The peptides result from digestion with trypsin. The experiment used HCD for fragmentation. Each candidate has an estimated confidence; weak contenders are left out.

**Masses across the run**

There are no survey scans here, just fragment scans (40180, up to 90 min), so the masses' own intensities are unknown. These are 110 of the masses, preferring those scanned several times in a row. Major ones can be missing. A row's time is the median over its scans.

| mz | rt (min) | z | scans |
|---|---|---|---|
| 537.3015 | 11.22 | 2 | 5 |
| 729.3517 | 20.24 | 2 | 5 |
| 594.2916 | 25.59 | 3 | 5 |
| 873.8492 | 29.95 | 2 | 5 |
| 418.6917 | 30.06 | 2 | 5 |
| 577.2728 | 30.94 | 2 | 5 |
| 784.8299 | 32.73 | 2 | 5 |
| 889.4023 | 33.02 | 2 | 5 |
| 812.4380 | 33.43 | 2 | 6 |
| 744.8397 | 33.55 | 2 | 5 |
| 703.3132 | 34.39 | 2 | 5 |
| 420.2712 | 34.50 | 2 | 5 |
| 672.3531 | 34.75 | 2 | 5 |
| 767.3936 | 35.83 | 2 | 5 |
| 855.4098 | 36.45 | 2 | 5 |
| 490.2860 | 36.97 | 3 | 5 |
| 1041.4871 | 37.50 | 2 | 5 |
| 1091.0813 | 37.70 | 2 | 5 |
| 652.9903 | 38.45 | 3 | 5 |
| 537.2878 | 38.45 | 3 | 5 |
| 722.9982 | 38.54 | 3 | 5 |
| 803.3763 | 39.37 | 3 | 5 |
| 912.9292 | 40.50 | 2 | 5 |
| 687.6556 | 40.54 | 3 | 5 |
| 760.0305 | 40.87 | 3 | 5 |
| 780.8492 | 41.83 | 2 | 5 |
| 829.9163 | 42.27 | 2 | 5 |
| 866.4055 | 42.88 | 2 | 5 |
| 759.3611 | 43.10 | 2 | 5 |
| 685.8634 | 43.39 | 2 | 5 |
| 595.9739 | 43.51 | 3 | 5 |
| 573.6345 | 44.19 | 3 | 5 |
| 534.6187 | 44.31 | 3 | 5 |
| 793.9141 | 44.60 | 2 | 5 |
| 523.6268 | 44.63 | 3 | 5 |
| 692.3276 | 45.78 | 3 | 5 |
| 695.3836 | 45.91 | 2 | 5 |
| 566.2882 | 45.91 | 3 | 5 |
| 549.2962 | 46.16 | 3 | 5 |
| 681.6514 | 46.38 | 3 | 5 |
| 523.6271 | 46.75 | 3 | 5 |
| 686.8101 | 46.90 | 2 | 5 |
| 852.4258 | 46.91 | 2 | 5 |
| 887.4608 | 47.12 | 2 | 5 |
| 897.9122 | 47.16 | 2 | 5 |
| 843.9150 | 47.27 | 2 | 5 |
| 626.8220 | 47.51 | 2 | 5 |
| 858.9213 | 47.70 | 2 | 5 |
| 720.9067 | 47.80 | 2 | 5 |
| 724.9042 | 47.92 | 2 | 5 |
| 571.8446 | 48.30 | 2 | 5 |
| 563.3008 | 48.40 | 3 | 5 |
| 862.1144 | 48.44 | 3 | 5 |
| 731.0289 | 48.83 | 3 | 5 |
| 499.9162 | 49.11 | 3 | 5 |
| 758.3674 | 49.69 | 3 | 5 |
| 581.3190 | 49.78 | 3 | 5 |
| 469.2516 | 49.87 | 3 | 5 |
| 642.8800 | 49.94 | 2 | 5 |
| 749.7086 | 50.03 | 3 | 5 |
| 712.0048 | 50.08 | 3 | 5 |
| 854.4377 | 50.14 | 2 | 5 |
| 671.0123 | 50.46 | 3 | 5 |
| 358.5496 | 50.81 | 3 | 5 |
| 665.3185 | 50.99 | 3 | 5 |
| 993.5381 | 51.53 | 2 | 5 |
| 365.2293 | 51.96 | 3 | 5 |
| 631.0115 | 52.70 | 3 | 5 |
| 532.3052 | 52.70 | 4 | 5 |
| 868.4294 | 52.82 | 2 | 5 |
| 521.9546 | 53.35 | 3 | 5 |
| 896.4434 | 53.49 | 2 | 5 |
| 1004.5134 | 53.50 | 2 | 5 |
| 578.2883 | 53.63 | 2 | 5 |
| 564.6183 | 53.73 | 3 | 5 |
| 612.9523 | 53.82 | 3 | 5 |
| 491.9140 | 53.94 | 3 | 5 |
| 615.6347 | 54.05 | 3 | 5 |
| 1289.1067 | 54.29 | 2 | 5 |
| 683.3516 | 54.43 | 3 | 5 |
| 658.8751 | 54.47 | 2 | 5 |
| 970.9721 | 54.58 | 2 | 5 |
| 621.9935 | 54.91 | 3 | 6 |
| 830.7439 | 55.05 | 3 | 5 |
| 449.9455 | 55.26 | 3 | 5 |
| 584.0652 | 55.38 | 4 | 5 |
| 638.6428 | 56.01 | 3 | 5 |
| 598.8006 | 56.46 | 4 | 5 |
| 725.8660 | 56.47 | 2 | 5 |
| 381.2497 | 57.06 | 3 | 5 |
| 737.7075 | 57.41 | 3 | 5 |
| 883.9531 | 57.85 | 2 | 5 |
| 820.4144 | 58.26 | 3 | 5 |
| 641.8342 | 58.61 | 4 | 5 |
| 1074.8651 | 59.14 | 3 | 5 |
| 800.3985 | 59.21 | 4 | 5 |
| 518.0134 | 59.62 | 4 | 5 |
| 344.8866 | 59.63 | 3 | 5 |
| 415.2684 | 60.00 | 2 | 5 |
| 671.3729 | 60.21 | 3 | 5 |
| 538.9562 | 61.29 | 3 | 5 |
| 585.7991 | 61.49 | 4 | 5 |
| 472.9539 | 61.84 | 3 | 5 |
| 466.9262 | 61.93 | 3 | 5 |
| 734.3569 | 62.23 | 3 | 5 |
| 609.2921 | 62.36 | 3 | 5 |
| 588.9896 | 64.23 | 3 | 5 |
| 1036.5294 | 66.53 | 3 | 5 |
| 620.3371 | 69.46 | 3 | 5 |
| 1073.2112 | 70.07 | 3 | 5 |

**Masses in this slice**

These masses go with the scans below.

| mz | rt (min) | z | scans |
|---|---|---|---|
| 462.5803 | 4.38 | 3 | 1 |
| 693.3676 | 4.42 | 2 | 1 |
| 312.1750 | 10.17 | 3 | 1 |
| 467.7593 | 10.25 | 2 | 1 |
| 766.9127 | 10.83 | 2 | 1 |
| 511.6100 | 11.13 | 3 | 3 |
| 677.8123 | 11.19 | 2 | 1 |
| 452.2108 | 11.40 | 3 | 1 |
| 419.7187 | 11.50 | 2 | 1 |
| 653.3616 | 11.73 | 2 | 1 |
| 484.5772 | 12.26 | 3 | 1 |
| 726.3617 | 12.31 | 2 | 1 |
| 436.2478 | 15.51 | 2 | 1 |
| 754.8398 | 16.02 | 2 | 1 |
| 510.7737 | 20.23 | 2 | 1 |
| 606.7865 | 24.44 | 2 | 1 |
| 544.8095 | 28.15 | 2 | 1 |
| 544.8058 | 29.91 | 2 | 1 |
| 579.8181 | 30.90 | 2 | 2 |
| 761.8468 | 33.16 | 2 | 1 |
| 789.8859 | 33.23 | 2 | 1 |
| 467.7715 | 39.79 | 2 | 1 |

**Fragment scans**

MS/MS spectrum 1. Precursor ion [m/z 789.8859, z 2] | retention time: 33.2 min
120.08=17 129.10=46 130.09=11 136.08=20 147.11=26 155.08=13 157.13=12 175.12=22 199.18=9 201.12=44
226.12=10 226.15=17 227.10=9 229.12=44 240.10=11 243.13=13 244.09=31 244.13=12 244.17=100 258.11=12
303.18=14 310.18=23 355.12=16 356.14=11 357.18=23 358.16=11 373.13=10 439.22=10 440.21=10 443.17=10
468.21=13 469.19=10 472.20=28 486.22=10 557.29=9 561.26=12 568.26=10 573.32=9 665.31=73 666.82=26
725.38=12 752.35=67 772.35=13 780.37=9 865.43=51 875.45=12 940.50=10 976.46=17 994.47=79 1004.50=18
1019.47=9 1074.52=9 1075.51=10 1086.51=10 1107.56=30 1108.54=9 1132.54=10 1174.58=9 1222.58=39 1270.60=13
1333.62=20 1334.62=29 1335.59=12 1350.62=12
Top candidate: VEQDIELSPEEYK, probable
Peak annotations: 147.11 (y1) | 310.18 (y2) | 439.22 (y3) | 568.26 (y4) | 665.31 (y5) | 752.35 (y6) | 865.43 (y7) | 994.47 (y8) | 1107.56 (y9) | 1222.58 (y10) | 229.12 (b2) | 357.18 (b3) | 472.20 (b4) | 129.10 (y1-H2O) | 130.09 (y1-NH3) | 976.46 (y8-H2O) | 1333.62 (y11-NH3) | 666.82 (y11-H2O^2) | 201.12 (a2) | 227.10 (internal PE) | 240.10 (internal EQ-H2O) | 243.13 (internal IE) | 244.09 (internal QD) | 258.11 (internal EQ) | 355.12 (internal EQD-H2O) | 358.16 (internal DIE) | 373.13 (internal EQD) | 443.17 (internal SPEE) | 486.22 (internal EQDI) | 136.08 (immonium Y) | 1334.62 (y11-NH3+i)

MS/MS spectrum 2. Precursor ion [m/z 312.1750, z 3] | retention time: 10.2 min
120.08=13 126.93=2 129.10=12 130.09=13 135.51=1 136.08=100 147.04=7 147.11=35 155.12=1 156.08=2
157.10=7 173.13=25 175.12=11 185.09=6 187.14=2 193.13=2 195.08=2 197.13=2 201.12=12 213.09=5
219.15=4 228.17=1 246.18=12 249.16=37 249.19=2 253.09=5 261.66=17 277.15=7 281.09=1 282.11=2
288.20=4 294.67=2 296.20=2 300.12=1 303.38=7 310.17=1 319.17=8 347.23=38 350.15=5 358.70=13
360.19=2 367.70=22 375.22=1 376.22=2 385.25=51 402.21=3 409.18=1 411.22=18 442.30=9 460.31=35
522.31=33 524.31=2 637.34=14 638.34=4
Top candidate: ISPDHPLR, secure
Peak annotations: 175.12 (y1) | 288.20 (y2) | 385.25 (y3) | 193.13 (y3^2) | 522.31 (y4) | 261.66 (y4^2) | 637.34 (y5) | 319.17 (y5^2) | 367.70 (y6^2) | 411.22 (y7^2) | 201.12 (b2) | 310.17 (y5-H2O^2) | 358.70 (y6-H2O^2) | 402.21 (y7-H2O^2) | 173.13 (a2) | 282.11 (internal SPD-H2O) | 300.12 (internal SPD) | 350.15 (internal PDH)

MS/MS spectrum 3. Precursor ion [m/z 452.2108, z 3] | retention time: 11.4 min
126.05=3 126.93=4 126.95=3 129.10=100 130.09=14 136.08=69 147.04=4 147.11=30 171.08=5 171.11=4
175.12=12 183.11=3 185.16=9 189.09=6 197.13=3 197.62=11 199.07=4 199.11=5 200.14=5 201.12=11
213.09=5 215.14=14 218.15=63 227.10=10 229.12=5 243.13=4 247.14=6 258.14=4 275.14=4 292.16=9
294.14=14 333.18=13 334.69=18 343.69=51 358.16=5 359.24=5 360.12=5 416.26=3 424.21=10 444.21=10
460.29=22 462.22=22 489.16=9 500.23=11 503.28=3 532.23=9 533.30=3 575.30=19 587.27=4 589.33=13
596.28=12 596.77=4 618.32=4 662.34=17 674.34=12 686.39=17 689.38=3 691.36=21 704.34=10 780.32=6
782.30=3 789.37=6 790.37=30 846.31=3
Top candidate: YKPDM[Oxidation]ELEDAK, secure
Peak annotations: 147.11 (y1) | 218.15 (y2) | 333.18 (y3) | 462.22 (y4) | 575.30 (y5) | 704.34 (y6) | 532.23 (y9^2) | 596.28 (y10^2) | 292.16 (b2) | 780.32 (b6) | 129.10 (y1-H2O) | 130.09 (y1-NH3) | 200.14 (y2-H2O) | 201.12 (y2-NH3) | 444.21 (y4-H2O) | 500.23 (y9-CH4SO^2) | 587.27 (y10-H2O^2) | 275.14 (b2-NH3) | 358.16 (internal LED) | 360.12 (internal PDM[Oxidation]) | 489.16 (internal PDM[Oxidation]E) | 136.08 (immonium Y)

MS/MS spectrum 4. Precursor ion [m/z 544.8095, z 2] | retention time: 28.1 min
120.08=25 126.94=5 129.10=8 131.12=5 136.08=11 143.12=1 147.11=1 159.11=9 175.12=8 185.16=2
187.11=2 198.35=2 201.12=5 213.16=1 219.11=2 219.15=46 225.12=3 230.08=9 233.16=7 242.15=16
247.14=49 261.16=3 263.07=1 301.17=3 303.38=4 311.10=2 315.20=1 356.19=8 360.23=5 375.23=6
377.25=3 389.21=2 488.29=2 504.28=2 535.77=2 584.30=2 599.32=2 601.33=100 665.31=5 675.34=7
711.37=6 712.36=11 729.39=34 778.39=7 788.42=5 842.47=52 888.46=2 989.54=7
Top candidate: VFIQPETVR, favoured; alternatively VFLQPETVR, outside chance
Peak annotations for the leading candidate: 175.12 (y1) | 375.23 (y3) | 504.28 (y4) | 601.33 (y5) | 301.17 (y5^2) | 729.39 (y6) | 842.47 (y7) | 989.54 (y8) | 247.14 (b2) | 360.23 (b3) | 488.29 (b4) | 584.30 (y5-NH3) | 711.37 (y6-H2O) | 712.36 (y6-NH3) | 356.19 (y6-H2O^2) | 219.15 (a2) | 201.12 (internal TV) | 233.16 (internal FI-CO) | 242.15 (internal IQ) | 261.16 (internal FI) | 120.08 (immonium F)

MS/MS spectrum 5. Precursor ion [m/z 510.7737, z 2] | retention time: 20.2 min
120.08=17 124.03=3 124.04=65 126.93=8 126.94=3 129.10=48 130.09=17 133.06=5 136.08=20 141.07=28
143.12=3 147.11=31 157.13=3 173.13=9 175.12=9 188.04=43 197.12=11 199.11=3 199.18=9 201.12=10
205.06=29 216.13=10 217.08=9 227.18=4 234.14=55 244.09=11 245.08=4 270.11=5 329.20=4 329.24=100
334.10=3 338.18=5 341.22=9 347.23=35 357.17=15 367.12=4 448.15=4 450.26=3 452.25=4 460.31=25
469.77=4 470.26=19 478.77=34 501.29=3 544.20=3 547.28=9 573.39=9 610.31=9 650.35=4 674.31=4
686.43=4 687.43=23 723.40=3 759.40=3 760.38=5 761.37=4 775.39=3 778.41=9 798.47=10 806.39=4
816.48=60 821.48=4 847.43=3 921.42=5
Top candidate: GM[Oxidation]ENIIISK, secure
Peak annotations: 147.11 (y1) | 234.14 (y2) | 347.23 (y3) | 460.31 (y4) | 573.39 (y5) | 687.43 (y6) | 816.48 (y7) | 205.06 (b2) | 334.10 (b3) | 448.15 (b4) | 674.31 (b6) | 129.10 (y1-H2O) | 130.09 (y1-NH3) | 216.13 (y2-H2O) | 798.47 (y7-H2O) | 141.07 (b2-CH4SO) | 270.11 (b3-CH4SO) | 544.20 (b5-NH3) | 610.31 (b6-CH4SO) | 723.40 (b7-CH4SO) | 478.77 (precursor-CH4SO^2) | 341.22 (internal NII) | 357.17 (internal ENI) | 470.26 (internal ENII)

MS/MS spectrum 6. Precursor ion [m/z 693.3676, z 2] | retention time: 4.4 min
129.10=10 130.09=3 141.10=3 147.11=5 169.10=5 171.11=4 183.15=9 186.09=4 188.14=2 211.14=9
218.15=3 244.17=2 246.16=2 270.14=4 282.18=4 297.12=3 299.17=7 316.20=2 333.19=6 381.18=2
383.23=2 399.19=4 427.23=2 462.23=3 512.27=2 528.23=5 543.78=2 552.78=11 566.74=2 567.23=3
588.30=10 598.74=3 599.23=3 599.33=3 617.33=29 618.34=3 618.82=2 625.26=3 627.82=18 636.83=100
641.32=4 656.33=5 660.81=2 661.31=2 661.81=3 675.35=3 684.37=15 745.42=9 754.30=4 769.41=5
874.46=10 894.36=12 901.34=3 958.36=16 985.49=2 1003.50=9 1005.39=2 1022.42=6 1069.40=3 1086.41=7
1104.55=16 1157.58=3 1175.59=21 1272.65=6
Top candidate: IPATEEKPGSGTAK, secure
Peak annotations: 147.11 (y1) | 218.15 (y2) | 617.33 (y7) | 745.42 (y8) | 874.46 (y9) | 1003.50 (y10) | 1104.55 (y11) | 552.78 (y11^2) | 1175.59 (y12) | 588.30 (y12^2) | 1272.65 (y13) | 636.83 (y13^2) | 211.14 (b2) | 282.18 (b3) | 383.23 (b4) | 512.27 (b5) | 641.32 (b6) | 769.41 (b7) | 129.10 (y1-H2O) | 130.09 (y1-NH3) | 985.49 (y10-H2O) | 543.78 (y11-H2O^2) | 1157.58 (y12-H2O) | 627.82 (y13-H2O^2) | 183.15 (a2) | 684.37 (precursor-H2O^2) | 141.10 (internal PA-CO) | 169.10 (internal PA) | 270.14 (internal PAT) | 399.19 (internal PATE) | 528.23 (internal PATEE) | 656.33 (internal PATEEK)

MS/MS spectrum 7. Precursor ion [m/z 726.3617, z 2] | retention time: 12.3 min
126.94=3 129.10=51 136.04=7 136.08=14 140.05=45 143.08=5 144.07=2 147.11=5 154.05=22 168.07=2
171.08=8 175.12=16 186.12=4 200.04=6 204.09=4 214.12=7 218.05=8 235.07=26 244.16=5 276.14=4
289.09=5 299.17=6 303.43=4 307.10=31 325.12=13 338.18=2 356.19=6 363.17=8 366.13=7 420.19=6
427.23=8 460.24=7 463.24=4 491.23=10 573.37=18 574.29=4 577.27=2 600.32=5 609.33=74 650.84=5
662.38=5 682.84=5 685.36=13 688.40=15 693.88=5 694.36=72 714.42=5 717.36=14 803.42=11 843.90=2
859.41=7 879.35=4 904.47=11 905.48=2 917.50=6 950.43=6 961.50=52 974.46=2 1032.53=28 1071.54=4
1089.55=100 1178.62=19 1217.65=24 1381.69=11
Top candidate: SM[Oxidation]KGAGTDDATLIR, secure
Peak annotations: 175.12 (y1) | 573.37 (y5) | 688.40 (y6) | 803.42 (y7) | 904.47 (y8) | 961.50 (y9) | 1032.53 (y10) | 1089.55 (y11) | 1217.65 (y12) | 609.33 (y12^2) | 682.84 (y13^2) | 235.07 (b2) | 363.17 (b3) | 420.19 (b4) | 491.23 (b5) | 879.35 (b9) | 1071.54 (y11-H2O) | 600.32 (y12-H2O^2) | 650.84 (y13-CH4SO^2) | 171.08 (b2-CH4SO) | 299.17 (b3-CH4SO) | 356.19 (b4-CH4SO) | 427.23 (b5-CH4SO) | 463.24 (a5) | 694.36 (precursor-CH4SO^2) | 717.36 (precursor-H2O^2) | 186.12 (internal KG) | 276.14 (internal M[Oxidation]K)

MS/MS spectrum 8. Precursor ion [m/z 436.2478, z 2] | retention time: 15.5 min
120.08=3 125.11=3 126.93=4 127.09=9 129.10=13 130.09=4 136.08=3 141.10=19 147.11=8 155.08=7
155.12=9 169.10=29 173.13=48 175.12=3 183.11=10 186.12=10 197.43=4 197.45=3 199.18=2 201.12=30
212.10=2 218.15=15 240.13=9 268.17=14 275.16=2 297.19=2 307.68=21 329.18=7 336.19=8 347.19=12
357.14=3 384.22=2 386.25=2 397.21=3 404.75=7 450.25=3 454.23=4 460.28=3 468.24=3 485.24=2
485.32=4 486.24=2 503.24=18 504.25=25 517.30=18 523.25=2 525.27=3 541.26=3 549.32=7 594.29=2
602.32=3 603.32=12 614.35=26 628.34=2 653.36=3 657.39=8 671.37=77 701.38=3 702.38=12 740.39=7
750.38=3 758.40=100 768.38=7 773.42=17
Top candidate: LSGPGLEAK, secure
Peak annotations: 147.11 (y1) | 218.15 (y2) | 347.19 (y3) | 460.28 (y4) | 517.30 (y5) | 614.35 (y6) | 307.68 (y6^2) | 671.37 (y7) | 336.19 (y7^2) | 758.40 (y8) | 201.12 (b2) | 129.10 (y1-H2O) | 130.09 (y1-NH3) | 329.18 (y3-H2O) | 653.36 (y7-H2O) | 740.39 (y8-H2O) | 183.11 (b2-H2O) | 240.13 (b3-H2O) | 173.13 (a2) | 127.09 (internal GP-CO) | 155.08 (internal GP) | 212.10 (internal GPG) | 268.17 (internal PGL) | 397.21 (internal PGLE) | 468.24 (internal PGLEA)

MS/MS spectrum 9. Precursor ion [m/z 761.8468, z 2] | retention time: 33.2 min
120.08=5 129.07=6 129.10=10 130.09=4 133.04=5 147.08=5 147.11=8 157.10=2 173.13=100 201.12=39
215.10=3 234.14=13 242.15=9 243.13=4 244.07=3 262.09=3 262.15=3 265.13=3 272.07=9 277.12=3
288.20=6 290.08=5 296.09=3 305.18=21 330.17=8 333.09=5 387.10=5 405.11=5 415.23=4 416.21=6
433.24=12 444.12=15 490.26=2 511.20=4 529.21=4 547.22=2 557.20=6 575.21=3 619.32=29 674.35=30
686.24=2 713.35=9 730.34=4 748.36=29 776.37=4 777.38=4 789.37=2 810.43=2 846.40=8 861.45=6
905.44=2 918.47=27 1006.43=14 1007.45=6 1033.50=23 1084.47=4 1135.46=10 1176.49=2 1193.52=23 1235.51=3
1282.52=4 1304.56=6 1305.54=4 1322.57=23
Top candidate: SIEC[Carbamidomethyl]DGLEWQASK, secure
Peak annotations: 147.11 (y1) | 234.14 (y2) | 305.18 (y3) | 433.24 (y4) | 619.32 (y5) | 748.36 (y6) | 861.45 (y7) | 918.47 (y8) | 1033.50 (y9) | 1193.52 (y10) | 1322.57 (y11) | 201.12 (b2) | 330.17 (b3) | 129.10 (y1-H2O) | 130.09 (y1-NH3) | 415.23 (y4-H2O) | 416.21 (y4-NH3) | 730.34 (y6-H2O) | 1176.49 (y10-NH3) | 1304.56 (y11-H2O) | 1305.54 (y11-NH3) | 173.13 (a2) | 243.13 (internal IE) | 262.09 (internal EC[Carbamidomethyl]-CO) | 272.07 (internal EC[Carbamidomethyl]-H2O) | 290.08 (internal EC[Carbamidomethyl]) | 333.09 (internal C[Carbamidomethyl]DG) | 387.10 (internal EC[Carbamidomethyl]D-H2O) | 405.11 (internal EC[Carbamidomethyl]D) | 133.04 (immonium C(cam))

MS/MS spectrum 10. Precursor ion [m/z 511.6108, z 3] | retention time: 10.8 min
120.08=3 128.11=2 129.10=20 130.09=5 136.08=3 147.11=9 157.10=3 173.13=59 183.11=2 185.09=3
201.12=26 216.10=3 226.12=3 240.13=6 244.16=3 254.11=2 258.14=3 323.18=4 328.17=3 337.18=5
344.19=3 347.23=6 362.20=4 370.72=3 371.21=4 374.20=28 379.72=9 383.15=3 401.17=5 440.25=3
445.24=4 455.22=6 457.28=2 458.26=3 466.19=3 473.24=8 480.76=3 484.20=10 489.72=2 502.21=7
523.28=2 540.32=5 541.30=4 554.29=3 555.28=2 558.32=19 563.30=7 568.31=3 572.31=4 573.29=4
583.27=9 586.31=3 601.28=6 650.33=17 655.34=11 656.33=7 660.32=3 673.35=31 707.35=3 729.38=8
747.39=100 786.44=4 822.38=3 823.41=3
Top candidate: TVEKNTLPSSETVK, secure
Peak annotations: 147.11 (y1) | 347.23 (y3) | 563.30 (y5) | 650.33 (y6) | 747.39 (y7) | 374.20 (y7^2) | 201.12 (b2) | 458.26 (b4) | 572.31 (b5) | 673.35 (b6) | 337.18 (b6^2) | 786.44 (b7) | 129.10 (y1-H2O) | 130.09 (y1-NH3) | 729.38 (y7-H2O) | 183.11 (b2-H2O) | 440.25 (b4-H2O) | 554.29 (b5-H2O) | 555.28 (b5-NH3) | 655.34 (b6-H2O) | 656.33 (b6-NH3) | 328.17 (b6-H2O^2) | 173.13 (a2) | 157.10 (internal PS-CO) | 185.09 (internal PS) | 216.10 (internal NT) | 240.13 (internal EK-H2O) | 258.14 (internal EK) | 344.19 (internal KNT) | 401.17 (internal PSSE) | 457.28 (internal KNTL) | 473.24 (internal EKNT) | 502.21 (internal PSSET) | 601.28 (internal PSSETV)

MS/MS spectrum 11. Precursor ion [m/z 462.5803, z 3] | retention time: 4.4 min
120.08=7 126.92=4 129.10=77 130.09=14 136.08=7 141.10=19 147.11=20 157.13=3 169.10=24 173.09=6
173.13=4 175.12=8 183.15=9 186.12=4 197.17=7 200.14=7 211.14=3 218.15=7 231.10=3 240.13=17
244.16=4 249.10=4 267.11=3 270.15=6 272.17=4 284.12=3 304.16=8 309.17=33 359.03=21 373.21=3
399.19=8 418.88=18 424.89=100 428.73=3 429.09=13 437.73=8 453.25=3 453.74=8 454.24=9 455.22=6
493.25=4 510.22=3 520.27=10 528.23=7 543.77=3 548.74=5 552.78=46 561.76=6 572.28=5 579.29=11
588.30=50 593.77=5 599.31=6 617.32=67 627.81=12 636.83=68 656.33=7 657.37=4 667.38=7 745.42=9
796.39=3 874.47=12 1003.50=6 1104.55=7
The same neutral mass as scan 6, in a different charge state and at about the same time. Recurring here: that scan's y7, y8, y9, y10, y11, y11^2, y12^2 and y13^2.
Top candidate: IPATEEKPGSGTAK, secure
Peak annotations: 147.11 (y1) | 218.15 (y2) | 520.27 (y6) | 617.32 (y7) | 309.17 (y7^2) | 745.42 (y8) | 373.21 (y8^2) | 874.47 (y9) | 437.73 (y9^2) | 1003.50 (y10) | 1104.55 (y11) | 552.78 (y11^2) | 588.30 (y12^2) | 636.83 (y13^2) | 424.89 (y13^3) | 211.14 (b2) | 129.10 (y1-H2O) | 130.09 (y1-NH3) | 200.14 (y2-H2O) | 599.31 (y7-H2O) | 428.73 (y9-H2O^2) | 493.25 (y10-H2O^2) | 543.77 (y11-H2O^2) | 579.29 (y12-H2O^2) | 627.81 (y13-H2O^2) | 183.15 (a2) | 141.10 (internal PA-CO) | 169.10 (internal PA) | 173.09 (internal AT) | 231.10 (internal TE) | 270.15 (internal PAT) | 399.19 (internal PATE) | 528.23 (internal PATEE) | 656.33 (internal PATEEK)

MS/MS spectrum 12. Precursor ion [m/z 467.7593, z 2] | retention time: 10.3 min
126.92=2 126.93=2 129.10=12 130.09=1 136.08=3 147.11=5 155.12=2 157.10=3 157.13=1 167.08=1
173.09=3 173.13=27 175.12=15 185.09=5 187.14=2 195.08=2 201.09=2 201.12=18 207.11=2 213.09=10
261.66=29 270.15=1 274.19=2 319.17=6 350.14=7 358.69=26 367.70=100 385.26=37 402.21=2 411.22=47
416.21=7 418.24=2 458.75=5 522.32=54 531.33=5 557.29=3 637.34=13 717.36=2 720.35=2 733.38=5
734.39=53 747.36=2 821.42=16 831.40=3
The same neutral mass as scan 2, at another charge and at about the same time. The peaks in common include that scan's y1, y3, y4, y4^2, y5, y5^2, y6^2 and y7^2.
Top candidate: ISPDHPLR, secure
Peak annotations: 175.12 (y1) | 385.26 (y3) | 522.32 (y4) | 261.66 (y4^2) | 637.34 (y5) | 319.17 (y5^2) | 734.39 (y6) | 367.70 (y6^2) | 821.42 (y7) | 411.22 (y7^2) | 201.12 (b2) | 717.36 (y6-NH3) | 358.69 (y6-H2O^2) | 402.21 (y7-H2O^2) | 173.13 (a2) | 458.75 (precursor-H2O^2) | 157.10 (internal SP-CO) | 167.08 (internal SP-H2O) | 185.09 (internal SP) | 213.09 (internal PD) | 350.14 (internal PDH)

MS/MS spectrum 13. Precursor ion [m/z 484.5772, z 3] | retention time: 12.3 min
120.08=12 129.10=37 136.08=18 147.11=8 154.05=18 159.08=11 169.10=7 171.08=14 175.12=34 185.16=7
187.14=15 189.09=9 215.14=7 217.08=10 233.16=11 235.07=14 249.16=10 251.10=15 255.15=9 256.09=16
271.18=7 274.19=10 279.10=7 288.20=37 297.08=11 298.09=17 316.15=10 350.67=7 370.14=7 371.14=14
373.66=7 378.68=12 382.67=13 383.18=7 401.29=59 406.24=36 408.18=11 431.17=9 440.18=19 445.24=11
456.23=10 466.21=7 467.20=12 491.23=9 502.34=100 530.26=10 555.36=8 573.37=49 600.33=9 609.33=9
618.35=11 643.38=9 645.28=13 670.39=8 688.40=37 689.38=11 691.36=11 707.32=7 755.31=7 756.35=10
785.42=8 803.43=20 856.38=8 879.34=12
Same neutral mass as scan 7, in a different charge state and at about the same time. Shared peaks include scan 7's b2, b5, y1, y5, y6, y7 and y12^2.
Top candidate: SM[Oxidation]KGAGTDDATLIR, secure
Peak annotations: 175.12 (y1) | 288.20 (y2) | 401.29 (y3) | 502.34 (y4) | 573.37 (y5) | 688.40 (y6) | 803.43 (y7) | 609.33 (y12^2) | 235.07 (b2) | 491.23 (b5) | 382.67 (b8^2) | 440.18 (b9^2) | 271.18 (y2-NH3) | 555.36 (y5-H2O) | 670.39 (y6-H2O) | 600.33 (y12-H2O^2) | 171.08 (b2-CH4SO) | 316.15 (b7-H2O^2) | 373.66 (b8-H2O^2) | 431.17 (b9-H2O^2) | 159.08 (internal GT) | 187.14 (internal TL-CO) | 189.09 (internal TD-CO) | 215.14 (internal TL) | 217.08 (internal TD)

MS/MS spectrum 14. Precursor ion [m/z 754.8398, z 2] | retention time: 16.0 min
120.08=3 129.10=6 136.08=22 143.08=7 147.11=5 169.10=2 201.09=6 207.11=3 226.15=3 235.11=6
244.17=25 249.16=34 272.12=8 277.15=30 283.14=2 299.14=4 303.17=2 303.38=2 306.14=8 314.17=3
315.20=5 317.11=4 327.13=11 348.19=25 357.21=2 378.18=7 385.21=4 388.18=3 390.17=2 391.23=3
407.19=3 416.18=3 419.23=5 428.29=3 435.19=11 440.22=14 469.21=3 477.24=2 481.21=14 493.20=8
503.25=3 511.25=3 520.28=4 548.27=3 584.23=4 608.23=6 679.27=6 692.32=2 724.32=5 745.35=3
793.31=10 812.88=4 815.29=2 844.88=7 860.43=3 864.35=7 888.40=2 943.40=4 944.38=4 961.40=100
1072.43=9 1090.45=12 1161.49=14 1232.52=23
Top candidate: IYAAEPANADDC[Carbamidomethyl]AK, secure
Peak annotations: 147.11 (y1) | 378.18 (y3) | 493.20 (y4) | 608.23 (y5) | 679.27 (y6) | 793.31 (y7) | 864.35 (y8) | 961.40 (y9) | 481.21 (y9^2) | 1090.45 (y10) | 1161.49 (y11) | 1232.52 (y12) | 277.15 (b2) | 348.19 (b3) | 419.23 (b4) | 548.27 (b5) | 129.10 (y1-H2O) | 943.40 (y9-H2O) | 944.38 (y9-NH3) | 1072.43 (y10-H2O) | 249.16 (a2) | 391.23 (a4) | 520.28 (a5) | 143.08 (internal AA) | 169.10 (internal PA) | 201.09 (internal AE) | 207.11 (internal YA-CO) | 235.11 (internal YA) | 272.12 (internal AAE) | 283.14 (internal PAN) | 306.14 (internal YAA) | 435.19 (internal YAAE) | 469.21 (internal PANAD) | 584.23 (internal PANADD) | 136.08 (immonium Y)

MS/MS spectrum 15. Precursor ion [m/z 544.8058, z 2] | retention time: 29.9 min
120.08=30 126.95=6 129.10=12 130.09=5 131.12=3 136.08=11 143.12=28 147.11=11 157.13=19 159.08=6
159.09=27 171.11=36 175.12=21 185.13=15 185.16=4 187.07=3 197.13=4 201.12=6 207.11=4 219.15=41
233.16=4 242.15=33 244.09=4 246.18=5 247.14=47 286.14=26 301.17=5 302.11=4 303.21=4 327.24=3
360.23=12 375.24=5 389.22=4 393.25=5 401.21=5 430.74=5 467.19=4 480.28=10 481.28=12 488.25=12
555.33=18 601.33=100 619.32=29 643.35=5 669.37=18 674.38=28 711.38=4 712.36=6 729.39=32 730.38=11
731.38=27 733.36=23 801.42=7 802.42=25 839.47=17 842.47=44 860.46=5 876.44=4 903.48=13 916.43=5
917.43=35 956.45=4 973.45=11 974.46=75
Top candidate: VFIQPETVR, favoured; alternatively VFLQPETVR, outside chance
Peak annotations for the leading candidate: 175.12 (y1) | 375.24 (y3) | 601.33 (y5) | 301.17 (y5^2) | 729.39 (y6) | 842.47 (y7) | 247.14 (b2) | 360.23 (b3) | 711.38 (y6-H2O) | 712.36 (y6-NH3) | 219.15 (a2) | 389.22 (internal FIQ) | 120.08 (immonium F)

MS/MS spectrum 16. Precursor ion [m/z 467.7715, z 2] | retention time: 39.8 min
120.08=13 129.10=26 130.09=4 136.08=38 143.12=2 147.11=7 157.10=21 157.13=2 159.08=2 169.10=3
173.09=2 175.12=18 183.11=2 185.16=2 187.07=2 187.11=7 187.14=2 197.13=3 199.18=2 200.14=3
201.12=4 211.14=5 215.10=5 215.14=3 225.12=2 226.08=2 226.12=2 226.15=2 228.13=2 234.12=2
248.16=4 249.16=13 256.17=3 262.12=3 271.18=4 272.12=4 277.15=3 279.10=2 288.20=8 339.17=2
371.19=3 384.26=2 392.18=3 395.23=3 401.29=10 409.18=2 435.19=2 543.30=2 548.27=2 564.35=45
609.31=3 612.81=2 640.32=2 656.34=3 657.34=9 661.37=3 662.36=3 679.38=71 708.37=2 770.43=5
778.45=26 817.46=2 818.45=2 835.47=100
Top candidate: VGVDYLLR, secure
Peak annotations: 175.12 (y1) | 288.20 (y2) | 401.29 (y3) | 564.35 (y4) | 679.38 (y5) | 778.45 (y6) | 835.47 (y7) | 157.10 (b2) | 256.17 (b3) | 371.19 (b4) | 271.18 (y2-NH3) | 384.26 (y3-NH3) | 661.37 (y5-H2O) | 817.46 (y7-H2O) | 818.45 (y7-NH3) | 129.10 (a2) | 187.11 (internal VD-CO) | 215.10 (internal VD) | 249.16 (internal YL-CO) | 272.12 (internal GVD) | 277.15 (internal YL) | 279.10 (internal DY) | 392.18 (internal DYL) | 435.19 (internal GVDY) | 136.08 (immonium Y)

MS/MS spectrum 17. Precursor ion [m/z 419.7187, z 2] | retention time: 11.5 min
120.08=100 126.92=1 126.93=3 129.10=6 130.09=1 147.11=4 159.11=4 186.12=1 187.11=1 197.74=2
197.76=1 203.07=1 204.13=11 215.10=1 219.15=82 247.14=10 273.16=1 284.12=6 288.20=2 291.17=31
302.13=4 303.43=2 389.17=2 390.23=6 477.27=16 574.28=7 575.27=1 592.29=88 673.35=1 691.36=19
Top candidate: FVDSVSGK, secure
Peak annotations: 147.11 (y1) | 204.13 (y2) | 291.17 (y3) | 390.23 (y4) | 477.27 (y5) | 592.29 (y6) | 691.36 (y7) | 247.14 (b2) | 129.10 (y1-H2O) | 130.09 (y1-NH3) | 186.12 (y2-H2O) | 187.11 (y2-NH3) | 273.16 (y3-H2O) | 574.28 (y6-H2O) | 575.27 (y6-NH3) | 673.35 (y7-H2O) | 219.15 (a2) | 203.07 (internal DS) | 215.10 (internal VD) | 284.12 (internal VDS-H2O) | 302.13 (internal VDS) | 389.17 (internal DSVS) | 120.08 (immonium F)

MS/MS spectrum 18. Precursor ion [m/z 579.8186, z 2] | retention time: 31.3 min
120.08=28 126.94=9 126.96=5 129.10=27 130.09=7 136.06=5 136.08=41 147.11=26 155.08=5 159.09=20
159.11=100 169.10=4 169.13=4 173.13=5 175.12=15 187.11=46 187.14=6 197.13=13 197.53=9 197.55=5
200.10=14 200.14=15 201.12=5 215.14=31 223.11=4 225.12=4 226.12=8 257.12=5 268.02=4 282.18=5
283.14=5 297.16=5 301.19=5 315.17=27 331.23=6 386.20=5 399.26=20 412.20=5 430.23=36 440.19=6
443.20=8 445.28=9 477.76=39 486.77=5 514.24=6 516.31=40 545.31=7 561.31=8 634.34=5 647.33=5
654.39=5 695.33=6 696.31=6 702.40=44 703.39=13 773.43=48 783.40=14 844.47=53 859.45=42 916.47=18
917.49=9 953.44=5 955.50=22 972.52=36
Top candidate: SVQAAWANAIK, secure
Peak annotations: 147.11 (y1) | 331.23 (y3) | 445.28 (y4) | 516.31 (y5) | 702.40 (y6) | 773.43 (y7) | 844.47 (y8) | 972.52 (y9) | 486.77 (y9^2) | 187.11 (b2) | 315.17 (b3) | 386.20 (b4) | 129.10 (y1-H2O) | 130.09 (y1-NH3) | 955.50 (y9-NH3) | 169.10 (b2-H2O) | 297.16 (b3-H2O) | 159.11 (a2) | 200.10 (internal QA) | 257.12 (internal ANA) | 443.20 (internal AWAN) | 159.09 (immonium W)

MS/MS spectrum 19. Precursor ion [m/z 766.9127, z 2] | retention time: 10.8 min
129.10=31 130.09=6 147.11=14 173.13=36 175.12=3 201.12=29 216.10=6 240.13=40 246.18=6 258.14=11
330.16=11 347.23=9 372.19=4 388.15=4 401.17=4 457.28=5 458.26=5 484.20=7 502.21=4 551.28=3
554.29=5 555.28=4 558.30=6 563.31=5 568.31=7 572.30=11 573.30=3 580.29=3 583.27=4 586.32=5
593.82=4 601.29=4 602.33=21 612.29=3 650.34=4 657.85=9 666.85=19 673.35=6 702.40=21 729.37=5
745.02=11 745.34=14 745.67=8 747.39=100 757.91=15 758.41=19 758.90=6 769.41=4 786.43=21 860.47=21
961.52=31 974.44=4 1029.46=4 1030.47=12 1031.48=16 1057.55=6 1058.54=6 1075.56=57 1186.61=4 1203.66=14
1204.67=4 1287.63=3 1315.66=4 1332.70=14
The same neutral mass as scan 10, at another charge and at about the same time. The peaks in common include scan 10's b5, b6, b7, y1, y3, y5, y6 and y7.
Top candidate: TVEKNTLPSSETVK, secure
Peak annotations: 147.11 (y1) | 246.18 (y2) | 347.23 (y3) | 563.31 (y5) | 650.34 (y6) | 747.39 (y7) | 860.47 (y8) | 961.52 (y9) | 1075.56 (y10) | 1203.66 (y11) | 602.33 (y11^2) | 1332.70 (y12) | 666.85 (y12^2) | 201.12 (b2) | 330.16 (b3) | 458.26 (b4) | 572.30 (b5) | 673.35 (b6) | 786.43 (b7) | 1057.55 (b10) | 129.10 (y1-H2O) | 130.09 (y1-NH3) | 729.37 (y7-H2O) | 1058.54 (y10-NH3) | 593.82 (y11-NH3^2) | 1315.66 (y12-NH3) | 657.85 (y12-H2O^2) | 554.29 (b5-H2O) | 555.28 (b5-NH3) | 769.41 (b7-NH3) | 173.13 (a2) | 757.91 (precursor-H2O^2) | 758.41 (precursor-NH3^2) | 216.10 (internal NT) | 240.13 (internal EK-H2O) | 258.14 (internal EK) | 372.19 (internal EKN) | 401.17 (internal PSSE) | 457.28 (internal KNTL) | 502.21 (internal PSSET)

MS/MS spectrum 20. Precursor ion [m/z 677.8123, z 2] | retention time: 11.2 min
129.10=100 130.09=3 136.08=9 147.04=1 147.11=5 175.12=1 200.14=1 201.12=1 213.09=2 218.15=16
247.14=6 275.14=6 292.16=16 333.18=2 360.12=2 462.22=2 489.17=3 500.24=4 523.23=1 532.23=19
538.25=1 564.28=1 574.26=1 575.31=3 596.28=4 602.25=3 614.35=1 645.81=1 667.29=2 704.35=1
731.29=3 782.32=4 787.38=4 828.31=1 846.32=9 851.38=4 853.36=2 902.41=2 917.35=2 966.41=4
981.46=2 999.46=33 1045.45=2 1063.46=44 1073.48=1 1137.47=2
Same neutral mass as scan 3, in a different charge state and at about the same time. The peaks in common include scan 3's y1, y2, y3, y4, y5, y6, y9^2 and y10^2.
Top candidate: YKPDM[Oxidation]ELEDAK, secure
Peak annotations: 147.11 (y1) | 218.15 (y2) | 333.18 (y3) | 462.22 (y4) | 575.31 (y5) | 704.35 (y6) | 851.38 (y7) | 966.41 (y8) | 1063.46 (y9) | 532.23 (y9^2) | 596.28 (y10^2) | 292.16 (b2) | 1137.47 (b9) | 129.10 (y1-H2O) | 130.09 (y1-NH3) | 200.14 (y2-H2O) | 201.12 (y2-NH3) | 787.38 (y7-CH4SO) | 902.41 (y8-CH4SO) | 999.46 (y9-CH4SO) | 1045.45 (y9-H2O) | 500.24 (y9-CH4SO^2) | 523.23 (y9-H2O^2) | 564.28 (y10-CH4SO^2) | 275.14 (b2-NH3) | 1073.48 (b9-CH4SO) | 645.81 (precursor-CH4SO^2) | 213.09 (internal PD) | 360.12 (internal PDM[Oxidation]) | 489.17 (internal PDM[Oxidation]E) | 602.25 (internal PDM[Oxidation]EL) | 731.29 (internal PDM[Oxidation]ELE) | 136.08 (immonium Y)

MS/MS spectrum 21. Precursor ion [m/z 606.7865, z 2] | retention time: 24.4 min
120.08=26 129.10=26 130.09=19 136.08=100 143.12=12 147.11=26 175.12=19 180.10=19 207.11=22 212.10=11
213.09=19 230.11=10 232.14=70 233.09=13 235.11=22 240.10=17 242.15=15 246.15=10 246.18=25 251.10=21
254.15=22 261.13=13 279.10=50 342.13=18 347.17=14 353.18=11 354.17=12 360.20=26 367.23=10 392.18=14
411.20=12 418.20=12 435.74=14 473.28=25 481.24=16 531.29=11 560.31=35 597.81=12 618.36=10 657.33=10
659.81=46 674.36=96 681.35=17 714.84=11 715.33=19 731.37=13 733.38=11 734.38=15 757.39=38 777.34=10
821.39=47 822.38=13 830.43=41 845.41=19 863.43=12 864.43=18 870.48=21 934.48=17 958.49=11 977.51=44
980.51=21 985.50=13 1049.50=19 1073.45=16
Top candidate: YDLM[Oxidation]NSINAR, secure
Peak annotations: 175.12 (y1) | 246.15 (y2) | 360.20 (y3) | 473.28 (y4) | 560.31 (y5) | 674.36 (y6) | 821.39 (y7) | 411.20 (y7^2) | 934.48 (y8) | 1049.50 (y9) | 279.10 (b2) | 392.18 (b3) | 657.33 (y6-NH3) | 757.39 (y7-CH4SO) | 870.48 (y8-CH4SO) | 985.50 (y9-CH4SO) | 251.10 (a2) | 136.08 (immonium Y)
Likely also present: QELQPDEFPDRSEVK, charge 3, m/z 606.30; its peaks: 147.11 (y1) | 246.18 (y2) | 618.36 (y5) | 733.38 (y6) | 830.43 (y7) | 977.51 (y8)

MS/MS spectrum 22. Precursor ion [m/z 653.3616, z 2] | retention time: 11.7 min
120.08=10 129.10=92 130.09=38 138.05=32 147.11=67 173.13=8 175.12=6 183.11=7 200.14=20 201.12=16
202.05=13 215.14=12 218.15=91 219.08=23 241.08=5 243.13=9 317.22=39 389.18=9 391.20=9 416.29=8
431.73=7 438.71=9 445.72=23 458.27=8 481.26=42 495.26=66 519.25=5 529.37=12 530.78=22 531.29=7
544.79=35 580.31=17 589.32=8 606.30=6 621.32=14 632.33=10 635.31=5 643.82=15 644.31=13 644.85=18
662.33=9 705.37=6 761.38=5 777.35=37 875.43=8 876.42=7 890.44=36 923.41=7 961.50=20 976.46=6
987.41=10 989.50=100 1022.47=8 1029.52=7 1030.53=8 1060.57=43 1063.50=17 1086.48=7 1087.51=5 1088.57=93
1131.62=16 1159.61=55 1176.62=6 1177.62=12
Top candidate: FKDRDDIVVAK, secure
Peak annotations: 147.11 (y1) | 218.15 (y2) | 317.22 (y3) | 416.29 (y4) | 529.37 (y5) | 458.27 (y8^2) | 391.20 (b3) | 662.33 (b5) | 777.35 (b6) | 389.18 (b6^2) | 890.44 (b7) | 445.72 (b7^2) | 989.50 (b8) | 495.26 (b8^2) | 1088.57 (b9) | 544.79 (b9^2) | 1159.61 (b10) | 580.31 (b10^2) | 129.10 (y1-H2O) | 130.09 (y1-NH3) | 200.14 (y2-H2O) | 201.12 (y2-NH3) | 644.31 (b5-H2O) | 1131.62 (a10) | 644.85 (precursor-NH3^2) | 120.08 (immonium F)
Likely also present: LESTNEIQSER, charge 2, m/z 653.32; its peaks: 175.12 (y1) | 243.13 (b2) | 519.25 (y4) | 632.33 (y5) | 761.38 (y6) | 976.46 (y8) | 1063.50 (y9)

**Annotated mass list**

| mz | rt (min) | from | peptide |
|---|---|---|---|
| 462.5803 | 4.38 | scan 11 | IPATEEKPGSGTAK |
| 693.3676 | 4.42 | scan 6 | IPATEEKPGSGTAK |
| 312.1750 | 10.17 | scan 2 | ISPDHPLR |
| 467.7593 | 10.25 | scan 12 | ISPDHPLR |
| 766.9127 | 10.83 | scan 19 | TVEKNTLPSSETVK |
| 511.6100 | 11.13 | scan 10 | TVEKNTLPSSETVK |
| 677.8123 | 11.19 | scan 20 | YKPDM[Oxidation]ELEDAK |
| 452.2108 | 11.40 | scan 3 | YKPDM[Oxidation]ELEDAK |
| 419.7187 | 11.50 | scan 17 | FVDSVSGK |
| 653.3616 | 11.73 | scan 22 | FKDRDDIVVAK |
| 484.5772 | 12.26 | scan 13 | SM[Oxidation]KGAGTDDATLIR |
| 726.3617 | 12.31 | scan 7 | SM[Oxidation]KGAGTDDATLIR |
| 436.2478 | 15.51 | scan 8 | LSGPGLEAK |
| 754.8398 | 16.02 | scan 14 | IYAAEPANADDC[Carbamidomethyl]AK |
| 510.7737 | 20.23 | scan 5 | GM[Oxidation]ENIIISK |
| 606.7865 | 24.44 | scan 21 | YDLM[Oxidation]NSINAR |
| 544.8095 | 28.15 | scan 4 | VFIQPETVR (I or L uncertain) |
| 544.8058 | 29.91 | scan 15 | VFIQPETVR (I or L uncertain) |
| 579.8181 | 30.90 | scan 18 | SVQAAWANAIK |
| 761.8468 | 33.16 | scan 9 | SIEC[Carbamidomethyl]DGLEWQASK |
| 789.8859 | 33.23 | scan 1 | VEQDIELSPEEYK |
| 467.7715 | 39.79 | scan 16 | VGVDYLLR |